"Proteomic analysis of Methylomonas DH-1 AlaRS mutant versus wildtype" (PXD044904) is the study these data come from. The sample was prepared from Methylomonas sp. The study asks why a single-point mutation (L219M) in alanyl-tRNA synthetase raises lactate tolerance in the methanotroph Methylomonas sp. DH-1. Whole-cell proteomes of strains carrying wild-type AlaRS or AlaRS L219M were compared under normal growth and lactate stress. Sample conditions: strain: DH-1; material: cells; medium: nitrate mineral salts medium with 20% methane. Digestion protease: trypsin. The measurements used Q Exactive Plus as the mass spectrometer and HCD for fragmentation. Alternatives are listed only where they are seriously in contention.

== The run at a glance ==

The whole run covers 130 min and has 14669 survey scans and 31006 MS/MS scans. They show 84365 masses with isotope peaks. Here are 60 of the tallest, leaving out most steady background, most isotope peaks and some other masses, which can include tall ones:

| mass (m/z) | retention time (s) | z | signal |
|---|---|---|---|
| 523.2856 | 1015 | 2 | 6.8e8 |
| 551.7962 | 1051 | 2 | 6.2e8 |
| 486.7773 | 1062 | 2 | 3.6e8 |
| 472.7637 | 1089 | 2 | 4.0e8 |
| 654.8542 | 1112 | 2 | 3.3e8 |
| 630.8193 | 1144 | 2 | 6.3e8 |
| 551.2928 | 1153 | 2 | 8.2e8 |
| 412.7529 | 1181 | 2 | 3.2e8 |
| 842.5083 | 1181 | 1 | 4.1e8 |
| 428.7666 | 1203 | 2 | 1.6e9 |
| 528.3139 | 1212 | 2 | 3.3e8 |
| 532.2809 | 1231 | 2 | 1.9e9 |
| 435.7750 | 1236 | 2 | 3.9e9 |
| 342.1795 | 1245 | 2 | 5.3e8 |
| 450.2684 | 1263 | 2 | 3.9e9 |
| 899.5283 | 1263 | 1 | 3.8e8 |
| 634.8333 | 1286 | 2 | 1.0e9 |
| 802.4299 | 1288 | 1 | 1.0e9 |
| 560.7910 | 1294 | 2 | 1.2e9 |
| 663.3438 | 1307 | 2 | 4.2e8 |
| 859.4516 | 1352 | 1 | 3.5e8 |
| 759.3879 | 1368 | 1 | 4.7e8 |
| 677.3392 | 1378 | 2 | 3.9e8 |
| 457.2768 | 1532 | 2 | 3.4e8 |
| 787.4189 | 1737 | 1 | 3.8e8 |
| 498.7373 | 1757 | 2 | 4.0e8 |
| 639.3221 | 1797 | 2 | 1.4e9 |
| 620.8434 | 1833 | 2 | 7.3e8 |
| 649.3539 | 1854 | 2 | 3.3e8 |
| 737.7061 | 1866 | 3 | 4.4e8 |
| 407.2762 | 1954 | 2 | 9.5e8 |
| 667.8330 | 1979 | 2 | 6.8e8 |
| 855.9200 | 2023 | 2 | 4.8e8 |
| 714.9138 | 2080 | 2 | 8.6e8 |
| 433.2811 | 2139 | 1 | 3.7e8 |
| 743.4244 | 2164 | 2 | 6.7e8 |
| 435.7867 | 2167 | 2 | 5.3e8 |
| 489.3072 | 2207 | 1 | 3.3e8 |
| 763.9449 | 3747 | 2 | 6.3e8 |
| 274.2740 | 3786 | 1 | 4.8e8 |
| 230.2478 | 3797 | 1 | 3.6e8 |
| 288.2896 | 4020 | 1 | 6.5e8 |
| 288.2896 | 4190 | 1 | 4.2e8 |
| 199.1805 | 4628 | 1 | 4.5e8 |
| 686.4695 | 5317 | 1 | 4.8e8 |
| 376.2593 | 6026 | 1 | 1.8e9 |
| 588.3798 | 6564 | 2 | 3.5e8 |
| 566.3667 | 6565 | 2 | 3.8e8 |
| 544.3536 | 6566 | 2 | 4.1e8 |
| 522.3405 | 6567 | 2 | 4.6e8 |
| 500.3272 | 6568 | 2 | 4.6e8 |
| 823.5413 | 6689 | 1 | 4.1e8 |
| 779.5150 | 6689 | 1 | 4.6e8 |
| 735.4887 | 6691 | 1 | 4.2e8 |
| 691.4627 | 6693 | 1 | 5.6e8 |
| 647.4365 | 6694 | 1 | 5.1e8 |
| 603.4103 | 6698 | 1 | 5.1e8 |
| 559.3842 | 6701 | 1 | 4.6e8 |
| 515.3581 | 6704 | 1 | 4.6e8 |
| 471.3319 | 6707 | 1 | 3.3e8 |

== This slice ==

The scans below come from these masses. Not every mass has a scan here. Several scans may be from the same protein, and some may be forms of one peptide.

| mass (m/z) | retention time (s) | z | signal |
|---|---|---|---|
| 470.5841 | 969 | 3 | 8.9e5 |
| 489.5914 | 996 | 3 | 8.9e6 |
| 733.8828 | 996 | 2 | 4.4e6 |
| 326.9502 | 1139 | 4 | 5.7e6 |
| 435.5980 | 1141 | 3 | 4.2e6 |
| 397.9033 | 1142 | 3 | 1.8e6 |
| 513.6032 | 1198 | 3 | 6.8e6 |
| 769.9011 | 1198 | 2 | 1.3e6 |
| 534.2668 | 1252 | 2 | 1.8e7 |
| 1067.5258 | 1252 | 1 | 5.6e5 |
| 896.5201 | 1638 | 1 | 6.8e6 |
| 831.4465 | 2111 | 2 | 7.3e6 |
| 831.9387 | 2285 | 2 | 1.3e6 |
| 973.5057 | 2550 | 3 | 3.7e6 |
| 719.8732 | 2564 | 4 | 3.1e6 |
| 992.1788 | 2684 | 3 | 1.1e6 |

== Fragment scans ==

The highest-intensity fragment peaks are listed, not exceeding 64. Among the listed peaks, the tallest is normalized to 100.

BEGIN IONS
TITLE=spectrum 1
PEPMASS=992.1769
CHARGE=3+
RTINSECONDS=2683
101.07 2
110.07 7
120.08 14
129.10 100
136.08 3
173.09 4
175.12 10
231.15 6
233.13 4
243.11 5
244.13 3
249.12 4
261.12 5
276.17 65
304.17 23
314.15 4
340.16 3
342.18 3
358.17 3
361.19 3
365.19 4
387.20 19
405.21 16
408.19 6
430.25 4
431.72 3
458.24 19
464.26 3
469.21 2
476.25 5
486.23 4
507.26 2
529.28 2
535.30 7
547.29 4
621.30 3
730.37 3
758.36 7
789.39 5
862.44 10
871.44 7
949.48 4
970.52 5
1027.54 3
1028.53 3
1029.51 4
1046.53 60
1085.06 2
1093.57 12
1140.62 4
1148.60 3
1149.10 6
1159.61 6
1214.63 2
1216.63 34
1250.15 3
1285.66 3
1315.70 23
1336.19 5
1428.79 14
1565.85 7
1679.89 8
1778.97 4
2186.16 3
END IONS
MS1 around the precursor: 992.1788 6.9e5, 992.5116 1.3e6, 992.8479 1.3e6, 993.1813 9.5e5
Sequence: (cam)-VFTAANQPYFVNHLVGLPSPTENFVR
Certainty: 70%
Alternatives: other [30%]
From: Uncharacterized protein (A1356_02610, A0A291ILU5, Methylomonas koyamae), if the peptide is right
Ion assignments: Q immonium 101.07, H immonium 110.07, F immonium 120.08, a1 129.10, Y immonium 136.08, internal-TA 173.09, y1 175.12, internal-PY-CO 233.13, internal-NQ 243.11, internal-TAA 244.13, internal-FT 249.12, internal-PY 261.12, a2 276.17, b2 304.17, internal-ANQ 314.15, internal-NQP 340.16, internal-TAAN 358.17, internal-FVN 361.19, internal-NHL 365.19, b3-H2O 387.20, b3 405.21, internal-PYF 408.19, y7²⁺ 431.72, b4-H2O 458.24, internal-VNHL 464.26, b4 476.25, internal-PYFV 507.26, b5-H2O 529.28, y4 535.30, b5 547.29, internal-PYFVN 621.30, internal-PYFVNH 758.36, b7 789.39, y7 862.44, b15-NH3²⁺ 871.44, y8 949.48, y9-NH3 1029.51, y9 1046.53, y19-NH3²⁺ 1085.06, y19²⁺ 1093.57, y20-H2O²⁺ 1148.60, y20-NH3²⁺ 1149.10, y10 1159.61, y21²⁺ 1214.63, y11 1216.63, y22²⁺ 1250.15, y23²⁺ 1285.66, y12 1315.70, y24²⁺ 1336.19, y13 1428.79, y14 1565.85, y15 1679.89, y16 1778.97, y19 2186.16

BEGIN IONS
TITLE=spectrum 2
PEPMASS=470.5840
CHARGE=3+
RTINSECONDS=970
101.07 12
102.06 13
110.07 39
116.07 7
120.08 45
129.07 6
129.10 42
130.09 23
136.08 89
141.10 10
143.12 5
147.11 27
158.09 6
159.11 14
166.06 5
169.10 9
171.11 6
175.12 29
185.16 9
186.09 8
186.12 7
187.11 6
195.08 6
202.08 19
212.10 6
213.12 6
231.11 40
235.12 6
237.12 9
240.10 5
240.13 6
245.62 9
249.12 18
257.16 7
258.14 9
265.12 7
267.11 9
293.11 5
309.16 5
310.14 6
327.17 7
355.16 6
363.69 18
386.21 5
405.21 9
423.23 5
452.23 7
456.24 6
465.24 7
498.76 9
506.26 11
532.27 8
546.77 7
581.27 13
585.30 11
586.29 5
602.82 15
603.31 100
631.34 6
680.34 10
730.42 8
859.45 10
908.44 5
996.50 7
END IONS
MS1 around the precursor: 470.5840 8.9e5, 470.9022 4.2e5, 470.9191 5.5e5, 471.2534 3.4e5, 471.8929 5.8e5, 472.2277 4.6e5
Sequence: VSNLHEVVEQQK
Certainty: 99%
Alternatives: none
From: Uncharacterized protein (A1356_02610, A0A291ILU5, Methylomonas koyamae)
Ion assignments: Q immonium 101.07, E immonium 102.06, H immonium 110.07, y1-H2O 129.10, y1-NH3 130.09, y1 147.11, a2 159.11, b2-H2O 169.10, b2 187.11, y2-H2O 257.16, y2-NH3 258.14, y3-NH3 386.21, internal-SNLH 452.23, y8²⁺ 498.76, y4 532.27, y10-H2O²⁺ 603.31, y5 631.34, b6 680.34, y6 730.42, y7 859.45, y8 996.50

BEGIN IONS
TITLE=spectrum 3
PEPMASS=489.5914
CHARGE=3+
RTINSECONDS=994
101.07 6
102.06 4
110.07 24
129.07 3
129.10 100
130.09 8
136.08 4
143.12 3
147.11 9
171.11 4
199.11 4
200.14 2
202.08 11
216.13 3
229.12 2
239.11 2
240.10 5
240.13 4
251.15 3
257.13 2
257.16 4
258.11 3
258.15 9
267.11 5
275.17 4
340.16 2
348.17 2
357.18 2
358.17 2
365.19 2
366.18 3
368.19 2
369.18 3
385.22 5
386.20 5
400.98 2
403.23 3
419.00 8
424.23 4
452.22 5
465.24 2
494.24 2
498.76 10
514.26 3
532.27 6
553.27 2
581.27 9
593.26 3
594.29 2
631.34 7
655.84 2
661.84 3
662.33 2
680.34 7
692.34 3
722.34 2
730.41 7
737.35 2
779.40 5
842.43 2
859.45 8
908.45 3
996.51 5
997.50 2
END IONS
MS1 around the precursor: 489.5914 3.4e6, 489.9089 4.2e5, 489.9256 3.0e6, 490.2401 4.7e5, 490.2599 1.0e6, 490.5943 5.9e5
Compared with scan 2, this peptide measures about 57.02 Da heavier. Shared peaks include scan 2's y1, y4, y5, y6, y7, y8 and y8²⁺. Shifted by that mass: that scan's b6 to 737.35.
Sequence: (cam)-VSNLHEVVEQQK
Certainty: 90%
Alternatives: none
From: Uncharacterized protein (A1356_02610, A0A291ILU5, Methylomonas koyamae)
Ion assignments: Q immonium 101.07, E immonium 102.06, H immonium 110.07, a1 129.10, y1-NH3 130.09, y1 147.11, internal-SN 202.08, a2 216.13, internal-EV 229.12, internal-HE-CO 239.11, internal-EQ-H2O 240.10, internal-LH 251.15, internal-QQ 257.13, y2-H2O 257.16, internal-EQ 258.11, y2-NH3 258.15, internal-HE 267.11, y2 275.17, b3-H2O 340.16, internal-HEV-H2O 348.17, internal-VEQ 357.18, b3 358.17, internal-NLH 365.19, internal-HEV 366.18, b6²⁺ 369.18, y3-H2O 385.22, y3-NH3 386.20, y3 403.23, internal-SNLH 452.22, internal-HEVV 465.24, internal-NLHE 494.24, y8²⁺ 498.76, y4-H2O 514.26, y4 532.27, y5 631.34, y11²⁺ 655.84, y6 730.41, b6 737.35, y7-NH3 842.43, y7 859.45, y8 996.51

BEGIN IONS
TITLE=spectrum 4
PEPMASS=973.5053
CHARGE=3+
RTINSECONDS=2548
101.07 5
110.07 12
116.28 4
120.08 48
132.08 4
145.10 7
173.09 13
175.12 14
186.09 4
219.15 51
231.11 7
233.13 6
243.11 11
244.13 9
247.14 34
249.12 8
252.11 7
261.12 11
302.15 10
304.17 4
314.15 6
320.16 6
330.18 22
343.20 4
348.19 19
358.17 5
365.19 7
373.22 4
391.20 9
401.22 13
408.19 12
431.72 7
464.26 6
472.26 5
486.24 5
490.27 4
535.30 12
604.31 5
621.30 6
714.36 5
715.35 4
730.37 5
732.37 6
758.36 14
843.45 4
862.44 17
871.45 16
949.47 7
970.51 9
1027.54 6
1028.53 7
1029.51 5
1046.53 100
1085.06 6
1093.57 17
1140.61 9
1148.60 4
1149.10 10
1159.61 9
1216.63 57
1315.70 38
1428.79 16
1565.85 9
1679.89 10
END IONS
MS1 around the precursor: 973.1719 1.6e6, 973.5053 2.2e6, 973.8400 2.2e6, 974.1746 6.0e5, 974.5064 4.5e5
Sequence: VFTAANQPYFVNHLVGLPSPTENFVR as its M+1 isotope
Certainty: 99%
Alternatives: none
From: Uncharacterized protein (A1356_02610, A0A291ILU5, Methylomonas koyamae)
Ion assignments: Q immonium 101.07, H immonium 110.07, F immonium 120.08, internal-TA-CO 145.10, internal-TA 173.09, y1 175.12, internal-AN 186.09, a2 219.15, internal-FT-H2O 231.11, internal-PY-CO 233.13, internal-NQ 243.11, internal-TAA 244.13, b2 247.14, internal-FT 249.12, internal-NH 252.11, internal-PY 261.12, internal-FTA-H2O 302.15, internal-ANQ 314.15, internal-FTA 320.16, b3-H2O 330.18, b3 348.19, internal-TAAN 358.17, internal-NHL 365.19, internal-FTAA 391.20, b4-H2O 401.22, internal-PYF 408.19, y7²⁺ 431.72, internal-VNHL 464.26, b5-H2O 472.26, b5 490.27, y4 535.30, b6 604.31, internal-PYFVN 621.30, b7-H2O 714.36, b7-NH3 715.35, b7 732.37, internal-PYFVNH 758.36, y7 862.44, b16-NH3²⁺ 871.45, y8 949.47, b19²⁺ 1028.53, y9 1046.53, y19-NH3²⁺ 1085.06, y19²⁺ 1093.57, y20-H2O²⁺ 1148.60, y20-NH3²⁺ 1149.10, y10 1159.61, y11 1216.63, y12 1315.70, y13 1428.79, y14 1565.85, y15 1679.89

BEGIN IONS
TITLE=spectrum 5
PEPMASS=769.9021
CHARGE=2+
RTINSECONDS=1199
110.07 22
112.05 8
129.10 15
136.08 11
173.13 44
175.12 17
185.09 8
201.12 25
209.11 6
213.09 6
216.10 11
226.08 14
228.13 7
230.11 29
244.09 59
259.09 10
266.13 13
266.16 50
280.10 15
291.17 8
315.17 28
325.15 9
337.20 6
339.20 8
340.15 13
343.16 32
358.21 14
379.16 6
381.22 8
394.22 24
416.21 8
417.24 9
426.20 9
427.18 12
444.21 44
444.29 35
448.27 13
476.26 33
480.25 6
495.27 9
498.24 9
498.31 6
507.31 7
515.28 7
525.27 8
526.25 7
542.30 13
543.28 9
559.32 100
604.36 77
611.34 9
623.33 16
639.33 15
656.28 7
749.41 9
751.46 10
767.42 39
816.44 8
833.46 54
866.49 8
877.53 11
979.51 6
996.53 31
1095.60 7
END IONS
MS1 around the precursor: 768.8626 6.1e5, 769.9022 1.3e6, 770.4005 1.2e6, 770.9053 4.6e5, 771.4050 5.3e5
Sequence: SLNEVYPIGAHKPN
Certainty: 99%
Alternatives: none
From: Uncharacterized protein (A1356_02610, A0A291ILU5, Methylomonas koyamae)
Ion assignments: H immonium 110.07, Y immonium 136.08, a2 173.13, b2 201.12, y2-NH3 213.09, y2 230.11, internal-GAH 266.13, b3 315.17, internal-NEV-H2O 325.15, internal-AHK 337.20, internal-PIGA 339.20, internal-NEV 343.16, y3 358.21, internal-GAHK 394.22, a4 416.21, y8²⁺ 417.24, b4-H2O 426.20, b4-NH3 427.18, b4 444.21, internal-PIGAH 476.26, y4 495.27, a5 515.28, b5-H2O 525.27, b5-NH3 526.25, b5 543.28, internal-PIGAHK 604.36, y6 623.33, y8-NH3 816.44, y8 833.46, y9 996.53, y10 1095.60

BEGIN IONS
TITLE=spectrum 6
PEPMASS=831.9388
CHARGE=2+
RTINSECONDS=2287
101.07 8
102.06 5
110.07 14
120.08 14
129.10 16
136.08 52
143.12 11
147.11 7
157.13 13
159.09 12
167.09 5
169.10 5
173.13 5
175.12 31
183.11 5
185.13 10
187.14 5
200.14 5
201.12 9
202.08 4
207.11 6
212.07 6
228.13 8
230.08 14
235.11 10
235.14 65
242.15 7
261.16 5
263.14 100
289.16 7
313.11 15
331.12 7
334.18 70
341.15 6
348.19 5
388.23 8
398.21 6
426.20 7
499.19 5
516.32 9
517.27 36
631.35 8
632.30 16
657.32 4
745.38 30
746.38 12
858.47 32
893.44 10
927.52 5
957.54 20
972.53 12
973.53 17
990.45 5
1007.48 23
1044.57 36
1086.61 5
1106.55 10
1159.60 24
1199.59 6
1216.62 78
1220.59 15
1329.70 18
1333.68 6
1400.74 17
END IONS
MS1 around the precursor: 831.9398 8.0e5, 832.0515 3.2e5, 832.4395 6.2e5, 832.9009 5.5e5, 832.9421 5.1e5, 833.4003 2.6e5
Sequence: VYALGN(deam)SVILDEVNR
Certainty: 99%
Alternatives: none
From: Uncharacterized protein (A1356_02610, A0A291ILU5, Methylomonas koyamae)
Ion assignments: E immonium 102.06, Y immonium 136.08, internal-AL-CO 157.13, y1 175.12, internal-AL 185.13, internal-YA-CO 207.11, internal-YA 235.11, a2 235.14, internal-ALG 242.15, b2 263.14, y2 289.16, b3 334.18, internal-YAL 348.19, y3 388.23, y4 517.27, y5 632.30, y6 745.38, y7 858.47, y8 957.54, y9 1044.57, y10 1159.60, y11-NH3 1199.59, y11 1216.62, y12 1329.70, y13 1400.74

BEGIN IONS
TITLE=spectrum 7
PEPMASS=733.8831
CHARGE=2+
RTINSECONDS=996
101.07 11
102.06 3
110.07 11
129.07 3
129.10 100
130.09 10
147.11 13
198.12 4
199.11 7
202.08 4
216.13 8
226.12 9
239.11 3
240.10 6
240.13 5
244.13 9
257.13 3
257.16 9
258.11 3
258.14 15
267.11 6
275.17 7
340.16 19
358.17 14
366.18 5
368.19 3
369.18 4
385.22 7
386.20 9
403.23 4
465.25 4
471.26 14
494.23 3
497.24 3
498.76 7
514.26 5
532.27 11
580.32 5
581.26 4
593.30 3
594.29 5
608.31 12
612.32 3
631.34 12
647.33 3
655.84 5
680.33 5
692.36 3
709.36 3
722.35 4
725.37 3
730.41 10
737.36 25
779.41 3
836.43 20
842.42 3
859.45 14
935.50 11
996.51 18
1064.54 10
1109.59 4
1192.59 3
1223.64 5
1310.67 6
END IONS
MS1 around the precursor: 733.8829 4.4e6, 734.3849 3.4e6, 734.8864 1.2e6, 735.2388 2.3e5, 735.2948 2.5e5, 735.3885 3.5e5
Same neutral mass as scan 3, in a different charge state and at about the same time. Recurring here: scan 3's y3, y4, y5, y6, y7, y8, y8²⁺ and y11²⁺.
Sequence: (cam)-VSNLHEVVEQQK
Certainty: 90%
Alternatives: none
From: Uncharacterized protein (A1356_02610, A0A291ILU5, Methylomonas koyamae)
Ion assignments: Q immonium 101.07, E immonium 102.06, H immonium 110.07, a1 129.10, y1-NH3 130.09, y1 147.11, internal-SN 202.08, a2 216.13, b2-H2O 226.12, internal-HE-CO 239.11, internal-EQ-H2O 240.10, b2 244.13, internal-QQ 257.13, y2-H2O 257.16, internal-EQ 258.11, y2-NH3 258.14, internal-HE 267.11, y2 275.17, b3-H2O 340.16, b3 358.17, internal-HEV 366.18, b6²⁺ 369.18, y3-H2O 385.22, y3-NH3 386.20, y3 403.23, internal-HEVV 465.25, b4 471.26, internal-NLHE 494.23, y8²⁺ 498.76, y4-H2O 514.26, y4 532.27, a5 580.32, b5 608.31, y10²⁺ 612.32, y5 631.34, y11-NH3²⁺ 647.33, y11²⁺ 655.84, a6 709.36, precursor-NH3²⁺ 725.37, y6 730.41, b6 737.36, b7 836.43, y7-NH3 842.42, y7 859.45, b8 935.50, y8 996.51, b9 1064.54, y9 1109.59, b10 1192.59, y10 1223.64, y11 1310.67

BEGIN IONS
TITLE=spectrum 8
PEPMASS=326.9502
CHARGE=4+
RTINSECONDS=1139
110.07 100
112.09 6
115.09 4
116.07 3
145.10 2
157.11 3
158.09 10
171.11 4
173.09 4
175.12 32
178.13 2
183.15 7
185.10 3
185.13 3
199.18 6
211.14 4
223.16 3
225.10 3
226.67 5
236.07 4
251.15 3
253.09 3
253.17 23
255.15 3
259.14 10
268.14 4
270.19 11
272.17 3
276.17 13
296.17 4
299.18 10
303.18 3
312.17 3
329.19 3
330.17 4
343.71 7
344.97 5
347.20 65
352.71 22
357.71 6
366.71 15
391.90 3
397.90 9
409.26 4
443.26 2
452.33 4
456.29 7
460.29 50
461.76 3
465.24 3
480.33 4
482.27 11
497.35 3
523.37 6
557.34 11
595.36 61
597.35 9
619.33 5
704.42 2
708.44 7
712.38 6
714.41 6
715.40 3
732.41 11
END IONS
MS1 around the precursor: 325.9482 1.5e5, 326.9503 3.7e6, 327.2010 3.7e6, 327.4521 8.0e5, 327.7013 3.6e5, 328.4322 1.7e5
Sequence: LIRPIDHLATR
Certainty: 95%
Alternatives: none
From: Uncharacterized protein (A1356_02610, A0A291ILU5, Methylomonas koyamae)
Ion assignments: H immonium 110.07, R-NH3 immonium 112.09, internal-AT-CO 145.10, y1-H2O 157.11, y1-NH3 158.09, internal-AT 173.09, y1 175.12, internal-PI-CO 183.15, internal-LA 185.13, a2 199.18, internal-PI 211.14, internal-HL-CO 223.16, internal-DH-CO 225.10, internal-HL 251.15, internal-DH 253.09, y2-NH3 259.14, internal-IR 270.19, y2 276.17, y5²⁺ 299.18, y3-H2O 329.19, y3-NH3 330.17, y3 347.20, y10³⁺ 397.90, y4-NH3 443.26, a4 452.33, y4 460.29, y8²⁺ 461.76, b4 480.33, internal-RPID 482.27, y5 597.35, b6 708.44, y6 712.38

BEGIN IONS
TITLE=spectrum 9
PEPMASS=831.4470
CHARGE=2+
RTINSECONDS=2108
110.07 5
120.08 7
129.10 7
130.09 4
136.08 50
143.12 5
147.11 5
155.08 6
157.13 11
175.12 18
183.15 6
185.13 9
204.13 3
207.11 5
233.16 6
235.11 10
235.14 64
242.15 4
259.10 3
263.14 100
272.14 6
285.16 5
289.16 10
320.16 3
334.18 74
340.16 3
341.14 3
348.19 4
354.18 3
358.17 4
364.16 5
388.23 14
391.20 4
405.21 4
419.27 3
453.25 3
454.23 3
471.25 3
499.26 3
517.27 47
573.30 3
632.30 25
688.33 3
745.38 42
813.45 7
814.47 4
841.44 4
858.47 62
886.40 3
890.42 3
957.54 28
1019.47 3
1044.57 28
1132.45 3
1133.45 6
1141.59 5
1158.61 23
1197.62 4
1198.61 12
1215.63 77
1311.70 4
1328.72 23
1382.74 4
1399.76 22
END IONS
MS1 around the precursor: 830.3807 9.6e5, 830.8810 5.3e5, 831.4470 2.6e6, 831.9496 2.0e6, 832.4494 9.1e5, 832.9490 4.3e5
Against scan 6, this peptide measures about 0.98 Da lighter. The peaks in common include that scan's y2, y3, y4, y5, y6, y7, y8 and y9. Shifted by that mass: scan 6's y10 to 1158.61, y11 to 1215.63, y12 to 1328.72, y13 to 1399.76.
Sequence: VYALGNSVILDEVNR
Certainty: 99%
Alternatives: none
From: Uncharacterized protein (A1356_02610, A0A291ILU5, Methylomonas koyamae)
Ion assignments: Y immonium 136.08, internal-AL-CO 157.13, y1 175.12, internal-AL 185.13, internal-YA-CO 207.11, internal-YA 235.11, a2 235.14, internal-ALG 242.15, internal-GNS 259.10, b2 263.14, y2-NH3 272.14, internal-LGN 285.16, y2 289.16, b3 334.18, internal-YAL 348.19, internal-GNSV 358.17, y3 388.23, internal-YALG 405.21, y4-H2O 499.26, y4 517.27, y5 632.30, b7-NH3 688.33, y6 745.38, y7-NH3 841.44, y7 858.47, y8 957.54, y9 1044.57, y10-NH3 1141.59, y10 1158.61, y11-H2O 1197.62, y11-NH3 1198.61, y11 1215.63, y12-NH3 1311.70, y12 1328.72, y13-NH3 1382.74, y13 1399.76

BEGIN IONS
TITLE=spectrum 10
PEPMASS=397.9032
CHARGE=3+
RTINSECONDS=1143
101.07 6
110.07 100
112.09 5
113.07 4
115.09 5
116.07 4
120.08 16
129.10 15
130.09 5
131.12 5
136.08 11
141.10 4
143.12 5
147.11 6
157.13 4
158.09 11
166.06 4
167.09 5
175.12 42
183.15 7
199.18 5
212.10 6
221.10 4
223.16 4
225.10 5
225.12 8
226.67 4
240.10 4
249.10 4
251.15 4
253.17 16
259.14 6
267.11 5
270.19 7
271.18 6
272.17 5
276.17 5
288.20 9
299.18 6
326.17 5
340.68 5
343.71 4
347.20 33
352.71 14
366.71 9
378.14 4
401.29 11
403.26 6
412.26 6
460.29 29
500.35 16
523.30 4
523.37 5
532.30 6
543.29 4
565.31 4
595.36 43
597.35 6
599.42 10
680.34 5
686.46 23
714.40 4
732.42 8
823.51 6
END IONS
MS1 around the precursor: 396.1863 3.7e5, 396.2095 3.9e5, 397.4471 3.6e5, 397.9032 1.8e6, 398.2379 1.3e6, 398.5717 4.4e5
Compared with scan 8, this peptide measures about 113.08 Da lighter. Recurring here: scan 8's y1, y2, y3, y4, y5 and y5²⁺. Shifted by that mass: that scan's b6 to 595.36 (b5 here).
Sequence: IRPIDHLATR
Certainty: 99%
Alternatives: none
From: Uncharacterized protein (A1356_02610, A0A291ILU5, Methylomonas koyamae)
Ion assignments: H immonium 110.07, R-NH3 immonium 112.09, y1-NH3 158.09, y1 175.12, internal-HL-CO 223.16, internal-HL 251.15, b2-NH3 253.17, y2-NH3 259.14, b2 270.19, y2 276.17, y5²⁺ 299.18, internal-PID 326.17, y3 347.20, b6²⁺ 366.71, y4 460.29, b5 595.36, y5 597.35, b6-H2O 714.40, b6 732.42

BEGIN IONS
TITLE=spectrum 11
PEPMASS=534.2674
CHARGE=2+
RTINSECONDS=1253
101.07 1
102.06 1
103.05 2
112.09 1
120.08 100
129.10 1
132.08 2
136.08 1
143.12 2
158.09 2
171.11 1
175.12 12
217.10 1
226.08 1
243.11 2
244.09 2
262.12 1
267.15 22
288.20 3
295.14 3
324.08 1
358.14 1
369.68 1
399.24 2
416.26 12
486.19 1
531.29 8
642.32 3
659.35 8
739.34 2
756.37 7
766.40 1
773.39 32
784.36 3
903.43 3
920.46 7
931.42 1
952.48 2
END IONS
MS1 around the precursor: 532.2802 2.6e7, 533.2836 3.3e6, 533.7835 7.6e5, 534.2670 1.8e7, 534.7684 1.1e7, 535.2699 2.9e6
Sequence: FFNQDQIR
Certainty: 99%
Alternatives: none
From: Uncharacterized protein (A1356_02610, A0A291ILU5, Methylomonas koyamae)
Ion assignments: Q immonium 101.07, R-NH3 immonium 112.09, F immonium 120.08, y1-NH3 158.09, y1 175.12, internal-NQ 243.11, internal-QD 244.09, internal-FN 262.12, a2 267.15, y2 288.20, b2 295.14, internal-NQD 358.14, y3-NH3 399.24, y3 416.26, internal-NQDQ 486.19, y4 531.29, y5-NH3 642.32, y5 659.35, y6-NH3 756.37, y6 773.39, y7-NH3 903.43, y7 920.46

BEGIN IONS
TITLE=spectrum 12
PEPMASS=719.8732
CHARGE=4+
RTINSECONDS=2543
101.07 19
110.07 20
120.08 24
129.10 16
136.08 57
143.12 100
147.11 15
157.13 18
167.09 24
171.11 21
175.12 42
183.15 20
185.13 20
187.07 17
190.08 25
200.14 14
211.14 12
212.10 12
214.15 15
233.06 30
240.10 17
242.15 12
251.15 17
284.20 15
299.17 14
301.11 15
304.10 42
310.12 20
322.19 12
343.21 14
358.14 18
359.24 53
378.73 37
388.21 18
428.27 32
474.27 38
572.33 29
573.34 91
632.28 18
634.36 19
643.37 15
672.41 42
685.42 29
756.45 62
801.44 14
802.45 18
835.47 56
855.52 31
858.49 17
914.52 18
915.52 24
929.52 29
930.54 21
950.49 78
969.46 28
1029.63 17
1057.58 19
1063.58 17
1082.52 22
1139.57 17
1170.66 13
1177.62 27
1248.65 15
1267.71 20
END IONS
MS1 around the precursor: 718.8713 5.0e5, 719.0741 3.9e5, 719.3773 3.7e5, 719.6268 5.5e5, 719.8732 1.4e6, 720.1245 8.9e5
Sequence: LHHLALAVADGETGNQANIDYVVDAIR as its M+1 isotope
Certainty: 98%
Alternatives: none
From: Uncharacterized protein (A1356_02610, A0A291ILU5, Methylomonas koyamae)
Ion assignments: Q immonium 101.07, H immonium 110.07, Y immonium 136.08, internal-AV-CO 143.12, internal-LA-CO 157.13, internal-AV 171.11, y1 175.12, internal-LA 185.13, internal-AD 187.07, internal-AVA 242.15, b2 251.15, internal-LAV 284.20, internal-ANI 299.17, internal-HLA 322.19, b6²⁺ 343.21, y3 359.24, b7²⁺ 378.73, b3 388.21, b8²⁺ 428.27, y4 474.27, b5 572.33, y5 573.34, y6 672.41, b6 685.42, b7 756.45, y7 835.47, b8 855.52, y8 950.49, y9 1063.58, y10 1177.62, y11 1248.65

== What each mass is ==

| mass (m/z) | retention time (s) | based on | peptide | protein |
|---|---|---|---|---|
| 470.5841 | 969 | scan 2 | VSNLHEVVEQQK | Uncharacterized protein (A0A291ILU5) |
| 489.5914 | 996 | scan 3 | (cam)-VSNLHEVVEQQK | Uncharacterized protein (A0A291ILU5) |
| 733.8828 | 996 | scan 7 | (cam)-VSNLHEVVEQQK | Uncharacterized protein (A0A291ILU5) |
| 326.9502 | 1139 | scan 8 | LIRPIDHLATR | Uncharacterized protein (A0A291ILU5) |
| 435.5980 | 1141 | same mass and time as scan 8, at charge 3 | LIRPIDHLATR | Uncharacterized protein (A0A291ILU5) |
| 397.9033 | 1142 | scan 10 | IRPIDHLATR | Uncharacterized protein (A0A291ILU5) |
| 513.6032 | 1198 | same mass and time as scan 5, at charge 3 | SLNEVYPIGAHKPN | Uncharacterized protein (A0A291ILU5) |
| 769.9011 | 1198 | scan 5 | SLNEVYPIGAHKPN | Uncharacterized protein (A0A291ILU5) |
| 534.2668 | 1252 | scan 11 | FFNQDQIR | Uncharacterized protein (A0A291ILU5) |
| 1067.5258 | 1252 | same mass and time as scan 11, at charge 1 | FFNQDQIR | Uncharacterized protein (A0A291ILU5) |
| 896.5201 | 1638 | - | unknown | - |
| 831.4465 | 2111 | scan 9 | VYALGNSVILDEVNR | Uncharacterized protein (A0A291ILU5) |
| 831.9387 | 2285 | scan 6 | VYALGN(deam)SVILDEVNR | Uncharacterized protein (A0A291ILU5) |
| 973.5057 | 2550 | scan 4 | VFTAANQPYFVNHLVGLPSPTENFVR as its M+1 isotope | Uncharacterized protein (A0A291ILU5) |
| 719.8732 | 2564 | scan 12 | LHHLALAVADGETGNQANIDYVVDAIR as its M+1 isotope | Uncharacterized protein (A0A291ILU5) |
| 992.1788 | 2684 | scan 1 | (cam)-VFTAANQPYFVNHLVGLPSPTENFVR (uncertain) | Uncharacterized protein (A0A291ILU5), if the peptide is right |

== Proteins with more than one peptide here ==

- Scans 2, 3, 4, 5, 6, 7, 8, 9, 10, 11 and 12: 8 peptides of Uncharacterized protein (A1356_02610, A0A291ILU5, Methylomonas koyamae). These scans cover residues 108-121, 131-142, 148-155, 188-202, 219-229, 281-306 and 312-338 of its 418 residues. Scan 1 may belong here too.